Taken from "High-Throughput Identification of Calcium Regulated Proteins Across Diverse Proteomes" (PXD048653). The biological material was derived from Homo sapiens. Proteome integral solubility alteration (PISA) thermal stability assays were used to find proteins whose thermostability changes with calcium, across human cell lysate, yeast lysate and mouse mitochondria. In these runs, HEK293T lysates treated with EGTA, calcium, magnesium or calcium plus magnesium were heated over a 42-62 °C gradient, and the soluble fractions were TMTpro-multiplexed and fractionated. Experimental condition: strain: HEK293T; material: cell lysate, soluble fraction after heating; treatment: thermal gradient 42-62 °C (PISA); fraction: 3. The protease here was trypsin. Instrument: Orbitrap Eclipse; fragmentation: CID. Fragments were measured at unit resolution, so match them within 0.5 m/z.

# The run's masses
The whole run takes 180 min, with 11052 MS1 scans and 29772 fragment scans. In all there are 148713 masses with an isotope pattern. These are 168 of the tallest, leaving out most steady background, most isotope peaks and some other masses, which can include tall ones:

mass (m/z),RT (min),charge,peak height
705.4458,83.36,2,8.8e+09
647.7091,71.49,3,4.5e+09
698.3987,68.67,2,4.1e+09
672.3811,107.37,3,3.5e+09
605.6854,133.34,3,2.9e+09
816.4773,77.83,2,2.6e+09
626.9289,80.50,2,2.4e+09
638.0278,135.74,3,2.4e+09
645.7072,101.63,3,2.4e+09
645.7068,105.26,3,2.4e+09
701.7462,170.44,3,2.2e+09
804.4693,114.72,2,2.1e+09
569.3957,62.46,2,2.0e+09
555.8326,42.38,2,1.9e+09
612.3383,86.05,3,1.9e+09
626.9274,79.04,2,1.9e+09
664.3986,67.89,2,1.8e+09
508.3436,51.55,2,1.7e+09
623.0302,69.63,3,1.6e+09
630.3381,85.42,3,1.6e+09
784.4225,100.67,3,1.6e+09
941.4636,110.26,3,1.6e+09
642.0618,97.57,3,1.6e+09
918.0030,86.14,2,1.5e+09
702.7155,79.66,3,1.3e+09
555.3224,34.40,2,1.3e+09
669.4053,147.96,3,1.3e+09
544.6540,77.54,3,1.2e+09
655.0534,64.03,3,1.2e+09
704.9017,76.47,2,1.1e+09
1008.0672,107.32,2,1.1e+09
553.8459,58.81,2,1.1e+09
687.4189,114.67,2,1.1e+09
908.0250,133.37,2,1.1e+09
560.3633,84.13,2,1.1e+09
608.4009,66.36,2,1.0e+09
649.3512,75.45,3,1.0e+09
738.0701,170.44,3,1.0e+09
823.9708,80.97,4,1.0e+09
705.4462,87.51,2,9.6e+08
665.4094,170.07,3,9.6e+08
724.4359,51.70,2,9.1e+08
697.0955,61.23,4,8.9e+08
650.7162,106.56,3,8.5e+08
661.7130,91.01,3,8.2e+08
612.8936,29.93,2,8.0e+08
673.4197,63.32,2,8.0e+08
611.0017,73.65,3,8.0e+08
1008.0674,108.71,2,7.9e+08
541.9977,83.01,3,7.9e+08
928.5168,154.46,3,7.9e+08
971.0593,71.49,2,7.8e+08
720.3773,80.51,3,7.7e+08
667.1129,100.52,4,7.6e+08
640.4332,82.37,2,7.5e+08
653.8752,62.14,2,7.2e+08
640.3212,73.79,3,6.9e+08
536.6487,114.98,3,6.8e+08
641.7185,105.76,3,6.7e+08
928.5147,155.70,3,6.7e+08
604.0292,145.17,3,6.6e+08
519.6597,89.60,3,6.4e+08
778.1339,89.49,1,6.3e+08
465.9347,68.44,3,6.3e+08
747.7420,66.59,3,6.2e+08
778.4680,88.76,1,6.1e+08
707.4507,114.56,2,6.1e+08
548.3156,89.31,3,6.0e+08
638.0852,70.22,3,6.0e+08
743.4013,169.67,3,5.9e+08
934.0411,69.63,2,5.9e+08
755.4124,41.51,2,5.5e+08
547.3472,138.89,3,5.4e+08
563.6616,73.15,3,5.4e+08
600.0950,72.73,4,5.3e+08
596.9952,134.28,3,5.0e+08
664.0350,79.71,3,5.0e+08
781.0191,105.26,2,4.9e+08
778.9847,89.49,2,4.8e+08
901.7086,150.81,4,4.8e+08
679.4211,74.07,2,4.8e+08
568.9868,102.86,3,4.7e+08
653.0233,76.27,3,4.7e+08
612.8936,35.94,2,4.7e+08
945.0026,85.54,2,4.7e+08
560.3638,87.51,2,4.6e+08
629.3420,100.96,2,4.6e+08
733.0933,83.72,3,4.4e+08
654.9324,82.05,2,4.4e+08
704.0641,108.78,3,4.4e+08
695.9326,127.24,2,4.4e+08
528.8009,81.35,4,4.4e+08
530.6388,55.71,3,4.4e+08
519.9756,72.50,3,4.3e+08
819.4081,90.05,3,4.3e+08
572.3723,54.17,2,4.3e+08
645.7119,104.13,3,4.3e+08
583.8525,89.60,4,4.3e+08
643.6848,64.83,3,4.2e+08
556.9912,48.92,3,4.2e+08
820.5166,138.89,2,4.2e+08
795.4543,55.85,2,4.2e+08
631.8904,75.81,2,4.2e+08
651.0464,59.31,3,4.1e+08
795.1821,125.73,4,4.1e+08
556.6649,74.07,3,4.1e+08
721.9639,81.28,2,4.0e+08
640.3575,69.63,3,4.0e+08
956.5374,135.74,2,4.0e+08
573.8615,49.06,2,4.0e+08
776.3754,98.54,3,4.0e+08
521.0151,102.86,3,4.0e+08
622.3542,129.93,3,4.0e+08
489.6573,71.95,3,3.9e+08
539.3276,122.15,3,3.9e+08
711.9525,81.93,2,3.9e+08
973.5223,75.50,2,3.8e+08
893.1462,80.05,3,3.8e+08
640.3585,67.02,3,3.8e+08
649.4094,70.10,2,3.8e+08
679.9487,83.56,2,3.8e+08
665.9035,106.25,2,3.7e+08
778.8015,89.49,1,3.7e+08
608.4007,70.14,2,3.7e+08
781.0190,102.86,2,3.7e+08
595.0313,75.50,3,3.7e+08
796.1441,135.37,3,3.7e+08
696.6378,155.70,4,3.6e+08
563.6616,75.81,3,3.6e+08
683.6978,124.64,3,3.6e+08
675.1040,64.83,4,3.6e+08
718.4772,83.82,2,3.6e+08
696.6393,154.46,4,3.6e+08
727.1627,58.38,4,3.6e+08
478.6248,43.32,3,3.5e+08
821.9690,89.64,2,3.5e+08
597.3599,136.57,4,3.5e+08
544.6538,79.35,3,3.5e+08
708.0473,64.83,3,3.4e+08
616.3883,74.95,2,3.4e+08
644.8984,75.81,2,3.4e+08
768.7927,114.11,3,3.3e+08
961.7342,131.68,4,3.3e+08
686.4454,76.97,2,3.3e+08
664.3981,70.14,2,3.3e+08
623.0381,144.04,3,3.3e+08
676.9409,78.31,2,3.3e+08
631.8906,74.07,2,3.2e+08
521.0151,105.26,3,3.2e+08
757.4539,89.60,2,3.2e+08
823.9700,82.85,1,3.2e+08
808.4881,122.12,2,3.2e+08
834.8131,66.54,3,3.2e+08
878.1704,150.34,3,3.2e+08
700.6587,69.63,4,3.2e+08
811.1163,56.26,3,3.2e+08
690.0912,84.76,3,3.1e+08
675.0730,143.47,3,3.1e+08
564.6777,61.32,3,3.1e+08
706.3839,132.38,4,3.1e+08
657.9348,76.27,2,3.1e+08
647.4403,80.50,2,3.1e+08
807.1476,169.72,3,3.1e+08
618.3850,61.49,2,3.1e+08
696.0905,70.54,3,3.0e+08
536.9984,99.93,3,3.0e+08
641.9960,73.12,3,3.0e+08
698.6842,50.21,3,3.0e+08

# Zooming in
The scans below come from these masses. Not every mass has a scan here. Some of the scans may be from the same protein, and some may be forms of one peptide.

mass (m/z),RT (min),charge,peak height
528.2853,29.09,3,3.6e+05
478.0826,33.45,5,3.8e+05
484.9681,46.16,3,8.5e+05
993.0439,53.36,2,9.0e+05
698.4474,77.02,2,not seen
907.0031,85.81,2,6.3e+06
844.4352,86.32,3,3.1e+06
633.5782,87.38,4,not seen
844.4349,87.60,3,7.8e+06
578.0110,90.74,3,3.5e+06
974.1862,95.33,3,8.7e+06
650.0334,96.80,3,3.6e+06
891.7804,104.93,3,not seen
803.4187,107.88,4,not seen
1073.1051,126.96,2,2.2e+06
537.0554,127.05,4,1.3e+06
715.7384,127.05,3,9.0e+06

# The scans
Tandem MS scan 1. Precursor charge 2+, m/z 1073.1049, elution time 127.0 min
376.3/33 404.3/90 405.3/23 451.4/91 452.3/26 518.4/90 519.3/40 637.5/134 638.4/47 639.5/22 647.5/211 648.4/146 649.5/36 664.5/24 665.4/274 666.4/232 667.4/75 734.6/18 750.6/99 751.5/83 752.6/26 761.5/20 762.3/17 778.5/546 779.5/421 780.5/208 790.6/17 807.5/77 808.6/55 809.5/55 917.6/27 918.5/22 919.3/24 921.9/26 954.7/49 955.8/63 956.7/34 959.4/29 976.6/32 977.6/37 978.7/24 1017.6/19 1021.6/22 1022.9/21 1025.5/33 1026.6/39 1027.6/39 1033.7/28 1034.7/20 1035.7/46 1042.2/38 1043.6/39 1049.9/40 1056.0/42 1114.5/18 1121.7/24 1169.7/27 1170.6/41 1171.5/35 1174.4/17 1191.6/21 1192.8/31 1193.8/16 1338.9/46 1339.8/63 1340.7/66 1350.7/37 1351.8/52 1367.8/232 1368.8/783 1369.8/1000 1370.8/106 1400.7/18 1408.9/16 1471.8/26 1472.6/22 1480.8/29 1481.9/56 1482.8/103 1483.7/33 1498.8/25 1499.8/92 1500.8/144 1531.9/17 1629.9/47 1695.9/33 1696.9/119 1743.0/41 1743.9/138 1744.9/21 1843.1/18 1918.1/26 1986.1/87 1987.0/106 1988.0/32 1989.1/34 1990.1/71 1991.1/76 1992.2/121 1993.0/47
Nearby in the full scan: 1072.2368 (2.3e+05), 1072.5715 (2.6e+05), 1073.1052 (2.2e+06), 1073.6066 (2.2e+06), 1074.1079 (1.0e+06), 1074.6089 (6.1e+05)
Suggested sequence: [TMTpro]-VNFIPTGSAFC[Carbamidomethyl]PVK[TMTpro] 99%
Source protein: Glucocorticoid-induced transcript 1 protein (GLCCI1, Q86VQ1)
Explained peaks:
- 376.3: a1
- 404.3: b1
- 405.3: b1 13C
- 451.4: y1
- 452.3: y1 13C
- 518.4: b2
- 519.3: b2 13C
- 637.5: a3
- 647.5: y3
- 665.4: b3
- 750.6: a4
- 761.5: b4-NH3
- 778.5: b4
- 807.5: y4
- 954.7: y5
- 976.6: b6
- 1025.5: y6
- 1033.7: b7
- 1034.7: b7 13C
- 1169.7: y8
- 1191.6: b9
- 1338.9: b10
- 1350.7: y10-NH3
- 1367.8: y10
- 1481.9: b11-NH3
- 1498.8: b11

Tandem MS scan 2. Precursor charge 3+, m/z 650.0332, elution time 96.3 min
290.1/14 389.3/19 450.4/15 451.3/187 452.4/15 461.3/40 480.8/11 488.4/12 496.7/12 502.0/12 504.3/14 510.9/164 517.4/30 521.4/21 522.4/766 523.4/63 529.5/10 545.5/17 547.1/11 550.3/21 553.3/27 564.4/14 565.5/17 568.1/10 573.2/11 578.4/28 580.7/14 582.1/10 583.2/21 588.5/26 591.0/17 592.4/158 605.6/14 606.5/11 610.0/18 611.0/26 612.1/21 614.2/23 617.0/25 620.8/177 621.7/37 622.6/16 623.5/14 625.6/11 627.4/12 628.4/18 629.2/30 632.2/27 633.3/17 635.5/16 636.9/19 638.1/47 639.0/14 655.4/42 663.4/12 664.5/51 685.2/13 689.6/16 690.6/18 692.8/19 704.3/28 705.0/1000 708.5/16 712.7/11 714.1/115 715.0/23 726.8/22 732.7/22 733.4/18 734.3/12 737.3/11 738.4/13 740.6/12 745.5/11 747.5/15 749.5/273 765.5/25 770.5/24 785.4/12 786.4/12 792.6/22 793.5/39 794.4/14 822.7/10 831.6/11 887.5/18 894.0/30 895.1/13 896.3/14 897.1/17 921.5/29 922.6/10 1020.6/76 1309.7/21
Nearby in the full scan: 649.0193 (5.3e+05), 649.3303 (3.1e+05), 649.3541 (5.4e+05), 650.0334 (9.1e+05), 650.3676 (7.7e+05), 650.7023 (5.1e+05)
Suggested sequence: [TMTpro]-GSTLEEVYGSVAK[TMTpro] 99%
Source protein: DNA polymerase epsilon catalytic subunit A (POLE, Q07864)
Explained peaks:
- 451.3: y1
- 452.4: y1 13C
- 461.3: b6++
- 510.9: b7++
- 522.4: y2
- 523.4: y2 13C
- 550.3: b3
- 592.4: b8++
- 620.8: b9++
- 655.4: b10-H2O++
- 664.5: b10++
- 705.0: b11-H2O++
- 714.1: b11++
- 749.5: b12++
- 765.5: y5
- 792.6: b5
- 921.5: b6
- 922.6: b6 13C
- 1020.6: b7
- 1309.7: b10-H2O

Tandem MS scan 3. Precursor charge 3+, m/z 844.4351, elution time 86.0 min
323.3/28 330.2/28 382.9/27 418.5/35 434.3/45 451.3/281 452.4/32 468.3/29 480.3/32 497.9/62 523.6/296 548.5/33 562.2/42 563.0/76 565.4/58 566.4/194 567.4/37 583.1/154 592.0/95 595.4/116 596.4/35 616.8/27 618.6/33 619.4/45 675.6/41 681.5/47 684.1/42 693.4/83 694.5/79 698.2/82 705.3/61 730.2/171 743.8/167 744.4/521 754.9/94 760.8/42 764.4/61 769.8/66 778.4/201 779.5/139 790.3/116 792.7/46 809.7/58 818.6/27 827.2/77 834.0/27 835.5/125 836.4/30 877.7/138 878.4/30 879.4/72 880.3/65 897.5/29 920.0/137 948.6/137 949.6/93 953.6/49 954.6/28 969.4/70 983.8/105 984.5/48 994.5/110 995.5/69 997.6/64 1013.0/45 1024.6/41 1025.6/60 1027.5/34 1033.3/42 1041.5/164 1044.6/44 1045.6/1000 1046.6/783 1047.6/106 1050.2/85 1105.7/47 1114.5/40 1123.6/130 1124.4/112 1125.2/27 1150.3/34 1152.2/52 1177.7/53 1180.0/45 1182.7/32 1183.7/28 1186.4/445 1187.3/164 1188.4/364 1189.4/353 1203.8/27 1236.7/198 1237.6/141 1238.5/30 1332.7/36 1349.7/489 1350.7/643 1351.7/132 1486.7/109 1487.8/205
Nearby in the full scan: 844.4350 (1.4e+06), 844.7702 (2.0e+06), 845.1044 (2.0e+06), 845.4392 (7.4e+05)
Suggested sequence: [TMTpro]-EMQADDELLHPLGPDDK[TMTpro] 99%
Source protein: Serine/threonine-protein kinase RIO2 (RIOK2, Q9BVS4)
Explained peaks:
- 451.3: y1
- 452.4: y1 13C
- 523.6: y7++
- 565.4: b2
- 566.4: y2
- 567.4: y2 13C
- 592.0: y8++
- 681.5: y3
- 693.4: b3
- 743.8: b10++
- 764.4: b4
- 778.4: y4
- 835.5: y5
- 836.4: y5 13C
- 877.7: b13++
- 879.4: b5
- 920.0: y14++
- 948.6: y6
- 949.6: y6 13C
- 983.8: b15++ or y15++
- 994.5: b6
- 995.5: b6 13C
- 1041.5: b16++
- 1045.6: y7
- 1046.6: y7 13C
- 1123.6: b7
- 1124.4: b7 13C
- 1182.7: y8
- 1183.7: y8 13C
- 1236.7: b8
- 1237.6: b8 13C
- 1332.7: b9-NH3
- 1349.7: b9
- 1486.7: b10

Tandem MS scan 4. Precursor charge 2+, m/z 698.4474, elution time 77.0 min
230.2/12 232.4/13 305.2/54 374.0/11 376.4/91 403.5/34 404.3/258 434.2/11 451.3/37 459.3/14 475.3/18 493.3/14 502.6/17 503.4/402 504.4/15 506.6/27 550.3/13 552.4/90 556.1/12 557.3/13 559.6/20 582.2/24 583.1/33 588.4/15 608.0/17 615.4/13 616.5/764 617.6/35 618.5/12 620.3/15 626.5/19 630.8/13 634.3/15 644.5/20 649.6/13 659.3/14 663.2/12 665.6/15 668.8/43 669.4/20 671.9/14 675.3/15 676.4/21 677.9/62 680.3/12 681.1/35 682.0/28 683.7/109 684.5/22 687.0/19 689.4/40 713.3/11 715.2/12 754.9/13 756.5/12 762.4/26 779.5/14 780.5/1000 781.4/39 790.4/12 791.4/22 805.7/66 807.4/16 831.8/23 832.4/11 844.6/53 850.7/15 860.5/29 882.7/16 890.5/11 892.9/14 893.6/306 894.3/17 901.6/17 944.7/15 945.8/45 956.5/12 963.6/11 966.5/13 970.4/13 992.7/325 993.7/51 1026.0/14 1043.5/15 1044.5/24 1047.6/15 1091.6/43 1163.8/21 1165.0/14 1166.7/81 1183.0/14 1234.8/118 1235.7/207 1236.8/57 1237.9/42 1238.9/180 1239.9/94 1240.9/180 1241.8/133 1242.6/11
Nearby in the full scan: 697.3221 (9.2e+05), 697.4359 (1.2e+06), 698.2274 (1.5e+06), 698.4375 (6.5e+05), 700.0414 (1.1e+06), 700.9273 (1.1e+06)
Suggested sequence: [TMTpro]-VVLPMTK[TMTpro] 99%
Source protein: Ran-binding protein 6 (RANBP6, O60518)
Explained peaks:
- 376.4: a1
- 404.3: b1
- 451.3: y1
- 503.4: b2
- 504.4: b2 13C
- 552.4: y2
- 616.5: b3
- 617.6: b3 13C
- 689.4: precursor-H2O++
- 780.5: y4
- 781.4: y4 13C
- 844.6: b5
- 893.6: y5
- 992.7: y6
- 993.7: y6 13C

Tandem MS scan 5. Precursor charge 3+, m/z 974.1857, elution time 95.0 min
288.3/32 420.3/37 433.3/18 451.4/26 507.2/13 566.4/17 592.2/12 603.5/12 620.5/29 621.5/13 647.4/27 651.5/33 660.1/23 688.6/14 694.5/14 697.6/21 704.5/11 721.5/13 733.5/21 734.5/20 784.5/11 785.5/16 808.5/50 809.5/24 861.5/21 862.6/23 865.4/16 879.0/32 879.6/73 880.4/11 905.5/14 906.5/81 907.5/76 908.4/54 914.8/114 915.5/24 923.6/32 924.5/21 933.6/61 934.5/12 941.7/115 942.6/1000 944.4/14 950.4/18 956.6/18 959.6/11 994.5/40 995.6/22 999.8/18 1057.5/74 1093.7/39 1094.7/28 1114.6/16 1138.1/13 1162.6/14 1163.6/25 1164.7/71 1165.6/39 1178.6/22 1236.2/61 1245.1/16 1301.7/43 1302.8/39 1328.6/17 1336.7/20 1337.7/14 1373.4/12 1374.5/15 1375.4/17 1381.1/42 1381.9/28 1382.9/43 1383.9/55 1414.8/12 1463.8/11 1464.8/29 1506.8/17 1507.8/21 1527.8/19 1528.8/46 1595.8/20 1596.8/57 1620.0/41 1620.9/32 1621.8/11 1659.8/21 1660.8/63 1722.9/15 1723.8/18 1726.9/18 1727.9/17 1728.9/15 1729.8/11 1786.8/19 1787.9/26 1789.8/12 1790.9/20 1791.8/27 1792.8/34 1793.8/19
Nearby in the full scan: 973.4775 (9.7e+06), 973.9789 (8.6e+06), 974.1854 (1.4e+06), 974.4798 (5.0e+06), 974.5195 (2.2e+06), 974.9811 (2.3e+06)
Suggested sequence: unknown

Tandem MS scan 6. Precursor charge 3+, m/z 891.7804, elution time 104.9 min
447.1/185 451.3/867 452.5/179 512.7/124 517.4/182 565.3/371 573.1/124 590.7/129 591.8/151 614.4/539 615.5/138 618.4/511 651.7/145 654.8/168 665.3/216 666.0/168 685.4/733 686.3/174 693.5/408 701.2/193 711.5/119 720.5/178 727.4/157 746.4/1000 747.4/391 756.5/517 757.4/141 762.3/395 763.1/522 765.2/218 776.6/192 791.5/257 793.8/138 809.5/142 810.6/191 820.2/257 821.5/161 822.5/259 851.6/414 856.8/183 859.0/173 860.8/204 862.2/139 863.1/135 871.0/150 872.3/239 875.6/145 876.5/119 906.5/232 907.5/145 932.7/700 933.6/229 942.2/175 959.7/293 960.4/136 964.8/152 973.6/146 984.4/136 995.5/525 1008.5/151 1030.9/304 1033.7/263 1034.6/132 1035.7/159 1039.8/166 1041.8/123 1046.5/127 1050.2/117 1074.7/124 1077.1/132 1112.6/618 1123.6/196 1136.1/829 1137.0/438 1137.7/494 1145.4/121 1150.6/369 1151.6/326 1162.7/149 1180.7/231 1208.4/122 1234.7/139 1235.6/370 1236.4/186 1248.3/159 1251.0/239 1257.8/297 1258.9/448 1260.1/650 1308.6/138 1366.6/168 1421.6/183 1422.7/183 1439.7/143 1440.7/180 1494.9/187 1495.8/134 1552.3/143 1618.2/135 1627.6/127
Suggested sequence: [TMTpro]-VNC[Carbamidomethyl]LDEN[Deamidated]GMTPLMHAAYK[TMTpro] 95%
Source protein: Ankyrin repeat and MYND domain-containing protein 2 (ANKMY2, Q8IV38)
Explained peaks:
- 451.3: y1
- 452.5: y1 13C
- 614.4: y2
- 615.5: y2 13C
- 685.4: y3
- 686.3: y3 13C
- 711.5: b10-H2O++
- 720.5: b10++
- 756.5: y4
- 757.4: y4 13C
- 762.3: y11++
- 791.5: b4
- 820.2: y12++
- 906.5: b5
- 907.5: b5 13C
- 942.2: y14++
- 959.7: b14++
- 1030.9: b16++
- 1137.7: y7
- 1150.6: b7
- 1151.6: b7 13C
- 1234.7: y8
- 1439.7: b10

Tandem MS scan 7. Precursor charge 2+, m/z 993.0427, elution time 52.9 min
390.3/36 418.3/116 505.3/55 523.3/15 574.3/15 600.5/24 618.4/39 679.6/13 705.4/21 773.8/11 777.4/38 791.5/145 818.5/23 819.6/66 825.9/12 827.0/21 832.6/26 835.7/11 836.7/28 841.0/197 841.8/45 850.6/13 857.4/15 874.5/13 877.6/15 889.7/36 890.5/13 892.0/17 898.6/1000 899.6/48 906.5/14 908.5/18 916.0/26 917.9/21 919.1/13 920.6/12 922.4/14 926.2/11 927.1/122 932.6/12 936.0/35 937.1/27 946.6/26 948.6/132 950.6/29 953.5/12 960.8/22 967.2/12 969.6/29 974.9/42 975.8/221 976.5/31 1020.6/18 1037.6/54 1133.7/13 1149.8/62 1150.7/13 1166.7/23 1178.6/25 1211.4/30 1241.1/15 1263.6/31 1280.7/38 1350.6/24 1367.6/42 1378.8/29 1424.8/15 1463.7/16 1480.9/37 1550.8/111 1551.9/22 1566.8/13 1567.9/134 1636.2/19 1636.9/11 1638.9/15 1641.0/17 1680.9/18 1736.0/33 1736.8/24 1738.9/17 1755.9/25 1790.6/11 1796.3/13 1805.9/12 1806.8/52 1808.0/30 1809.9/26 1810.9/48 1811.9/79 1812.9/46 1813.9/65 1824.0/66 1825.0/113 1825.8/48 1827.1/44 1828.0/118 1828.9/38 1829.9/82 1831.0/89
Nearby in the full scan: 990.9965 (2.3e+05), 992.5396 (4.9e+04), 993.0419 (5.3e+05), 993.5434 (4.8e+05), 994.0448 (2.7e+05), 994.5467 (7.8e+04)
Suggested sequence: [TMTpro]-ISLSNESNK[TMTpro]VN[Deamidated]GN 98%
Source protein: Glycogen phosphorylase, liver form (PYGL, P06737)
Explained peaks:
- 418.3: b1
- 505.3: b2
- 600.5: b3-H2O
- 618.4: b3
- 791.5: a5
- 818.5: y5-H2O
- 819.6: b5
- 836.7: y5
- 841.0: b10++
- 898.6: b11++
- 927.1: b12++
- 948.6: b6
- 950.6: y6
- 1037.6: y7
- 1149.8: b8
- 1150.7: b8 13C
- 1166.7: y8
- 1263.6: y9-NH3
- 1280.7: y9
- 1350.6: y10-NH3
- 1367.6: y10
- 1480.9: y11
- 1550.8: y12-NH3
- 1551.9: y12-NH3 13C
- 1567.9: y12
- 1825.0: a12

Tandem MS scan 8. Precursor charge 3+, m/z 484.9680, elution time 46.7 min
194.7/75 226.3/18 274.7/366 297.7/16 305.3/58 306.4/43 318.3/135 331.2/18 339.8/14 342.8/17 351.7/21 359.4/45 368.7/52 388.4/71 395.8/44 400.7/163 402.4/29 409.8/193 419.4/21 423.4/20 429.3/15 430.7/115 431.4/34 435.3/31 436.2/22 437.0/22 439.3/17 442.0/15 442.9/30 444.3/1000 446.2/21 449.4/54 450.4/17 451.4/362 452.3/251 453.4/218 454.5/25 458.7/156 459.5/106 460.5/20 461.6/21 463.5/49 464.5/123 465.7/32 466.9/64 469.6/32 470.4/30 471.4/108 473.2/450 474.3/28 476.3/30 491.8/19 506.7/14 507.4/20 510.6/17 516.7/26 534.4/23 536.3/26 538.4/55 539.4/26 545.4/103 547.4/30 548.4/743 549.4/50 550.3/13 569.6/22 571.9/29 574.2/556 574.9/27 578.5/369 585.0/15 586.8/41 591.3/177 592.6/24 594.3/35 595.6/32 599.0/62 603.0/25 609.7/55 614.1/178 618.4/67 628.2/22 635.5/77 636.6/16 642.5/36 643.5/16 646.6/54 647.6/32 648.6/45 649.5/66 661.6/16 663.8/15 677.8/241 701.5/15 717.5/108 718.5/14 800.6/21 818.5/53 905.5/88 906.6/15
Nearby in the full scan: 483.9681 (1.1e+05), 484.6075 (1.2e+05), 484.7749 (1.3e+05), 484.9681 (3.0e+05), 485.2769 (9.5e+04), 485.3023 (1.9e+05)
Suggested sequence: [TMTpro]-ELAVTSPK[TMTpro] 99%
Source protein: Protein N-terminal asparagine amidohydrolase (NTAN1, Q96AB6)
Explained peaks:
- 274.7: y2++
- 318.3: y3++
- 400.7: b5-H2O++
- 444.3: b6-H2O++
- 451.4: y1
- 547.4: b2
- 548.4: y2
- 549.4: y2 13C
- 635.5: y3
- 636.6: y3 13C
- 717.5: b4
- 718.5: b4 13C
- 800.6: b5-H2O
- 818.5: b5
- 905.5: b6

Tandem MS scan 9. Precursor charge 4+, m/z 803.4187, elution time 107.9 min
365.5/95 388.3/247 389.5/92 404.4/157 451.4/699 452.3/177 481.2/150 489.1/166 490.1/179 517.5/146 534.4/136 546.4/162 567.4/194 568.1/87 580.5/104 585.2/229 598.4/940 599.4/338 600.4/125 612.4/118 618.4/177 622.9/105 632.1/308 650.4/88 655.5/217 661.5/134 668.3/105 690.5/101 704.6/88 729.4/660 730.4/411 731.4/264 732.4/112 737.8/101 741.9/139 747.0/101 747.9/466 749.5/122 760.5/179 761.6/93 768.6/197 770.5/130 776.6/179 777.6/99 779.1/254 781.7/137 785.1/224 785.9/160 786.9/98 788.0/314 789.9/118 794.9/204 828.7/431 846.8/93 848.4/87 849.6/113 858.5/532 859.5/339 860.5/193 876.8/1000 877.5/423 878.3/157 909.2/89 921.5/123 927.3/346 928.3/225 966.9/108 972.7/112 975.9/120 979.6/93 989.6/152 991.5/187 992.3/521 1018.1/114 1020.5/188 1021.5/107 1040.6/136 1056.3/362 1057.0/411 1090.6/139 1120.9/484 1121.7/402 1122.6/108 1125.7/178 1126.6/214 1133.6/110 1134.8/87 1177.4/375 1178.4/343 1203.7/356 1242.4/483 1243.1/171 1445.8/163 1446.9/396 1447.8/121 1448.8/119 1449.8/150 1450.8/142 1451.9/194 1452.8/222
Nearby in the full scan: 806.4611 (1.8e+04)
Suggested sequence: [TMTpro]-QITEEDLEGK[TMTpro]TEEEIEMM[Oxidation]K[TMTpro] 95%
Source protein: U4/U6.U5 small nuclear ribonucleoprotein 27 kDa protein (SNRNP27, Q8WVK2)
Explained peaks:
- 365.5: y3++
- 451.4: y1
- 452.3: y1 13C
- 546.4: b2
- 598.4: y2
- 599.4: y2 13C
- 729.4: y3
- 776.6: b4
- 777.6: b4 13C
- 858.5: y4
- 859.5: y4 13C
- 876.8: b10++
- 927.3: b11++
- 991.5: b12++
- 1020.5: b6
- 1021.5: b6 13C
- 1056.3: b13++
- 1120.9: b14++
- 1133.6: b7
- 1134.8: b7 13C
- 1177.4: b15++

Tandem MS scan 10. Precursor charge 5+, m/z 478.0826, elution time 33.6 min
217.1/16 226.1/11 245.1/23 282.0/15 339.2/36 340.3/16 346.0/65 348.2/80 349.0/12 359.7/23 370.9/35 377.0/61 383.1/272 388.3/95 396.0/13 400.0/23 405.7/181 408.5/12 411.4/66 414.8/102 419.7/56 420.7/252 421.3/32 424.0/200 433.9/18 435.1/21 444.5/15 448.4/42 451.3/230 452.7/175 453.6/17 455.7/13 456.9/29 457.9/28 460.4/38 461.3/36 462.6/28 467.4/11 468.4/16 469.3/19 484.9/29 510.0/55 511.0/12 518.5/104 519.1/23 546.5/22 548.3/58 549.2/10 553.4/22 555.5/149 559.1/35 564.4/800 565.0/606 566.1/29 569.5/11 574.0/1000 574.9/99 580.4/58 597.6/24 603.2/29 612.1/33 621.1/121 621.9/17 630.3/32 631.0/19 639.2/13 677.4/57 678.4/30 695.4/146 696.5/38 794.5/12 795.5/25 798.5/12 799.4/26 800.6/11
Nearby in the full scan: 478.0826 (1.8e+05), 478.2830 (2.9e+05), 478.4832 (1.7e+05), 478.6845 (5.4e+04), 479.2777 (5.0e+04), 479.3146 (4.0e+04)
Suggested sequence: [TMTpro]-RGSIGENQIK[TMTpro]DEK[TMTpro] 99%
Source protein: a variant or close relative of Caldesmon (CALD1, Q05682)
Explained peaks:
- 348.2: y3++
- 388.3: b5++
- 451.3: y1
- 452.7: b6++
- 518.5: b2
- 564.4: y4++
- 565.0: b10+++ or b8-H2O++
- 574.0: b8++
- 580.4: y2
- 621.1: y5++
- 695.4: y3
- 696.5: y3 13C

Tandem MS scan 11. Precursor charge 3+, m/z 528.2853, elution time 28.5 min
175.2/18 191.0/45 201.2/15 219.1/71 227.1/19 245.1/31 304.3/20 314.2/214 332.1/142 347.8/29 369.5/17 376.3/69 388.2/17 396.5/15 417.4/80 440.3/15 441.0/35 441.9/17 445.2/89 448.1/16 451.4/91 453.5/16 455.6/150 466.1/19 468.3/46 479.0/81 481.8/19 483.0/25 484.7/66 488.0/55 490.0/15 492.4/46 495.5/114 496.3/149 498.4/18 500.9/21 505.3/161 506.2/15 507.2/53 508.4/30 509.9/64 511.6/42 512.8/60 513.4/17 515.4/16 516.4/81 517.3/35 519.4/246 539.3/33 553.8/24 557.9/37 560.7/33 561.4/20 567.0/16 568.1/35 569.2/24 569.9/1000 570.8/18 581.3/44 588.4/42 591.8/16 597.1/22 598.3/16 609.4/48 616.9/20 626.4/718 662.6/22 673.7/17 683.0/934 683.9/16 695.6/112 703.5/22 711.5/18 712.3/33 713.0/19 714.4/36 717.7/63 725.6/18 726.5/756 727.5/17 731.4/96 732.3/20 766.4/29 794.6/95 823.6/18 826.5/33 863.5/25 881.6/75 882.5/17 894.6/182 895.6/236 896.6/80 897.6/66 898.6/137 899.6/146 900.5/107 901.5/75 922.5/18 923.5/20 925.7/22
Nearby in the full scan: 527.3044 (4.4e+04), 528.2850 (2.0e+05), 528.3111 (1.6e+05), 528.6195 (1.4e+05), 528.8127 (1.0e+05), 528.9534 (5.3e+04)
Suggested sequence: MSLIEEEGSK[TMTpro]R 99%
Source protein: Glycogen phosphorylase, liver form (PYGL, P06737)
Explained peaks:
- 191.0: a2
- 219.1: b2
- 314.2: b3-H2O
- 332.1: b3
- 441.0: y5++
- 445.2: b4 or b8++
- 455.6: y9+++
- 496.3: y6-H2O++
- 505.3: y6++
- 569.9: y7++
- 626.4: y8++
- 683.0: y9++
- 726.5: y10++

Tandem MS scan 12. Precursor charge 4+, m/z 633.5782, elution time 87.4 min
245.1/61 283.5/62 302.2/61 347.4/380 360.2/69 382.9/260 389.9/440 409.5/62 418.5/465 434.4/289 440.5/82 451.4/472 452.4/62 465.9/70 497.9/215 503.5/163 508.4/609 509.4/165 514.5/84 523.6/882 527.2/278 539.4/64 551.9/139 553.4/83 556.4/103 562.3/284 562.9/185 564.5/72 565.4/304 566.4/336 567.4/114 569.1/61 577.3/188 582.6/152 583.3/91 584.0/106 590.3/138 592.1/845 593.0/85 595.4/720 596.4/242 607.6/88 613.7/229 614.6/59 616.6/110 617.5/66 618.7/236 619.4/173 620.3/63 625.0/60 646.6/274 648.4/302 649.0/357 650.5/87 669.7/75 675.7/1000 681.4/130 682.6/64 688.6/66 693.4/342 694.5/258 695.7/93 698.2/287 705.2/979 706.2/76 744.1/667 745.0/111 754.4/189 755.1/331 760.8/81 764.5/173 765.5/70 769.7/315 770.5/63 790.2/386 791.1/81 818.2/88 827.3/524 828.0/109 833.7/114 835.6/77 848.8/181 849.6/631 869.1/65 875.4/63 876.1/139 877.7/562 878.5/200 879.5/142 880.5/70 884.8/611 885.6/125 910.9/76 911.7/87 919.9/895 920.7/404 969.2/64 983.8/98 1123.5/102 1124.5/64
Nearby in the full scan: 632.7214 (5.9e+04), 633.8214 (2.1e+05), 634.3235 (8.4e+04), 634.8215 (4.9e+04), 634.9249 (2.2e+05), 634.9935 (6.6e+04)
The same neutral mass as scan 3, in a different charge state. The peaks in common include scan 3's b13++, y1, y2, y3, y5, y7++, y8++ and y14++.
Suggested sequence: [TMTpro]-EMQADDELLHPLGPDDK[TMTpro] 99%
Source protein: Serine/threonine-protein kinase RIO2 (RIOK2, Q9BVS4)
Explained peaks:
- 389.9: y4++
- 418.5: y5++
- 434.4: b1
- 451.4: y1
- 452.4: y1 13C
- 523.6: y7++
- 551.9: y12+++
- 565.4: b2
- 566.4: y2
- 567.4: y2 13C
- 590.3: y13+++
- 592.1: y8++
- 618.7: b8++
- 648.4: y9++
- 675.7: b9++
- 681.4: y3
- 693.4: b3
- 705.2: y10++
- 744.1: b10++
- 764.5: b4
- 765.5: b4 13C
- 769.7: y11++
- 827.3: y12++
- 835.6: y5
- 877.7: b13++
- 884.8: y13++
- 919.9: y14++
- 983.8: b15++
- 1123.5: b7
- 1124.5: b7 13C

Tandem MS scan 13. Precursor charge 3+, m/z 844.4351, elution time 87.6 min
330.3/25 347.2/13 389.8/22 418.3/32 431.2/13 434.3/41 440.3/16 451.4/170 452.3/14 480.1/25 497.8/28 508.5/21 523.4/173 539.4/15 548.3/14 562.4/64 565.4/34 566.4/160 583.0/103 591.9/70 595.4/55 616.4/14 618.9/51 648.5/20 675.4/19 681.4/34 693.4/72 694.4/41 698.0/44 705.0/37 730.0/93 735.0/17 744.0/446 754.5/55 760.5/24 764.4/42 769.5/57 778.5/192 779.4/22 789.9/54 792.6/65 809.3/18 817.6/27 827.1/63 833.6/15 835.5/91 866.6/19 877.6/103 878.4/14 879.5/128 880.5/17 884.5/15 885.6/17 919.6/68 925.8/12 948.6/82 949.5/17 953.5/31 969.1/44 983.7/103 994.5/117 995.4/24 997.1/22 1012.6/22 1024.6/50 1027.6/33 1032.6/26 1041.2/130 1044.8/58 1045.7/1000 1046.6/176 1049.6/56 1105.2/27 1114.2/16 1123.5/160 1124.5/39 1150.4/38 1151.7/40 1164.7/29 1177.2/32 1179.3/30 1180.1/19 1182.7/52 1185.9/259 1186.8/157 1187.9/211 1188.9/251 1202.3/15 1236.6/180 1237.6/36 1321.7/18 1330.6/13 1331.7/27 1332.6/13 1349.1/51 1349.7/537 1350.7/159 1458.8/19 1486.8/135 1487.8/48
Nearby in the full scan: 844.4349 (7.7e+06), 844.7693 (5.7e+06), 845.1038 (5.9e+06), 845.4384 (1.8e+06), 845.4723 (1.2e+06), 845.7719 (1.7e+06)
The same precursor as scan 3, but 2 min later. Shared peaks include that scan's y3, y4, y5, y6, y7, y7++, y8 and y8++.
Suggested sequence: [TMTpro]-EMQADDELLHPLGPDDK[TMTpro] 99%
Source protein: Serine/threonine-protein kinase RIO2 (RIOK2, Q9BVS4)
Explained peaks:
- 389.8: y4++
- 418.3: y5++
- 451.4: y1
- 452.3: y1 13C
- 523.4: y7++
- 565.4: b2
- 566.4: y2
- 583.0: y8-H2O++
- 591.9: y8++
- 618.9: b8++
- 681.4: y3
- 693.4: b3
- 694.4: b3 13C
- 705.0: y10++
- 744.0: b10++
- 764.4: b4
- 769.5: y11++
- 778.5: y4
- 779.4: y4 13C
- 792.6: b11++
- 827.1: y12++
- 835.5: y5
- 877.6: b13++
- 879.5: b5
- 880.5: b5 13C
- 948.6: y6
- 949.5: y6 13C
- 983.7: b15++
- 994.5: b6
- 995.4: b6 13C
- 1027.6: y7-H2O
- 1041.2: b16++
- 1045.7: y7
- 1046.6: y7 13C
- 1049.6: y16++
- 1123.5: b7
- 1124.5: b7 13C
- 1164.7: y8-H2O
- 1182.7: y8
- 1236.6: b8
- 1237.6: b8 13C
- 1331.7: b9-H2O
- 1349.7: b9
- 1350.7: b9 13C
- 1486.8: b10
- 1487.8: b10 13C

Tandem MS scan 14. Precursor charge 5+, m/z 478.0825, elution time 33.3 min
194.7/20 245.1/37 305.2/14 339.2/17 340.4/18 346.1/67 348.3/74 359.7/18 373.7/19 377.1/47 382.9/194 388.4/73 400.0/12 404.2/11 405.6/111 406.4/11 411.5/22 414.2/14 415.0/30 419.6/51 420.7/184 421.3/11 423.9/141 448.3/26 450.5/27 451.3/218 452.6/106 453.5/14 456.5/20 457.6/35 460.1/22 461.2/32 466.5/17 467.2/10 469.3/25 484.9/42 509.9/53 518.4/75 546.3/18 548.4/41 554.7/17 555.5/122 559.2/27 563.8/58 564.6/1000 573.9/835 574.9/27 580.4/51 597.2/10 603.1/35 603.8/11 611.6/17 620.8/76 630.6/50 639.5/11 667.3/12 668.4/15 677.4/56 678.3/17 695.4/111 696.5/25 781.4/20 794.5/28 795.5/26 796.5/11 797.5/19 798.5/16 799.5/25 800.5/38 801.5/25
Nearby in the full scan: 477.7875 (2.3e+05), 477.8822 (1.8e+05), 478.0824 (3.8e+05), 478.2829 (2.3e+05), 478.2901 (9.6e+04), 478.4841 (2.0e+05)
Same precursor as scan 10 and at about the same time. Recurring here: scan 10's b2, b6++, b8++, y1, y2, y3 and y4++.
Suggested sequence: [TMTpro]-RGSIGENQIK[TMTpro]DEK[TMTpro] 99%
Source protein: a variant or close relative of Caldesmon (CALD1, Q05682)
Explained peaks:
- 451.3: y1
- 452.6: b6++
- 461.2: b1
- 509.9: b7++
- 518.4: b2
- 564.6: y4++
- 573.9: b8++
- 580.4: y2
- 630.6: b9++
- 677.4: y3-H2O
- 678.3: y3-H2O 13C
- 695.4: y3
- 696.5: y3 13C

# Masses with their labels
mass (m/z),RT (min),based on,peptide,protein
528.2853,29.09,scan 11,MSLIEEEGSK[TMTpro]R,PYGL
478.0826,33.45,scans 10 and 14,[TMTpro]-RGSIGENQIK[TMTpro]DEK[TMTpro],a variant or close relative of CALD1
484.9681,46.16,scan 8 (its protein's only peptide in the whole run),[TMTpro]-ELAVTSPK[TMTpro],NTAN1 (rests on one peptide)
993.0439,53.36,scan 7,[TMTpro]-ISLSNESNK[TMTpro]VN[Deamidated]GN,PYGL
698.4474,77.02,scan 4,[TMTpro]-VVLPMTK[TMTpro],RANBP6
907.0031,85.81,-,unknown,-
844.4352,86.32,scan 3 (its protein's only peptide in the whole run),[TMTpro]-EMQADDELLHPLGPDDK[TMTpro],RIOK2 (rests on one peptide)
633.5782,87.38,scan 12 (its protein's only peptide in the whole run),[TMTpro]-EMQADDELLHPLGPDDK[TMTpro],RIOK2 (rests on one peptide)
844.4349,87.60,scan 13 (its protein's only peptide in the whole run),[TMTpro]-EMQADDELLHPLGPDDK[TMTpro],RIOK2 (rests on one peptide)
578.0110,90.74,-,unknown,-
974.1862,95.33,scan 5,unknown,-
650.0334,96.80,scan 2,[TMTpro]-GSTLEEVYGSVAK[TMTpro],POLE
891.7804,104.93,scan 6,[TMTpro]-VNC[Carbamidomethyl]LDEN[Deamidated]GMTPLMHAAYK[TMTpro],ANKMY2
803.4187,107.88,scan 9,[TMTpro]-QITEEDLEGK[TMTpro]TEEEIEMM[Oxidation]K[TMTpro],SNRNP27
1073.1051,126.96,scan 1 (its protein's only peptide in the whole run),[TMTpro]-VNFIPTGSAFC[Carbamidomethyl]PVK[TMTpro],GLCCI1 (rests on one peptide)
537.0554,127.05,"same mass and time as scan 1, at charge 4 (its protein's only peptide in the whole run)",[TMTpro]-VNFIPTGSAFC[Carbamidomethyl]PVK[TMTpro],GLCCI1 (rests on one peptide)
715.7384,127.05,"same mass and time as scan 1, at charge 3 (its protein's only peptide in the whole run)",[TMTpro]-VNFIPTGSAFC[Carbamidomethyl]PVK[TMTpro],GLCCI1 (rests on one peptide)

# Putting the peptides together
- Scans 7 and 11: 2 peptides of Glycogen phosphorylase, liver form (PYGL, P06737). These scans cover residues 429-439 and 835-847 of its 847 residues.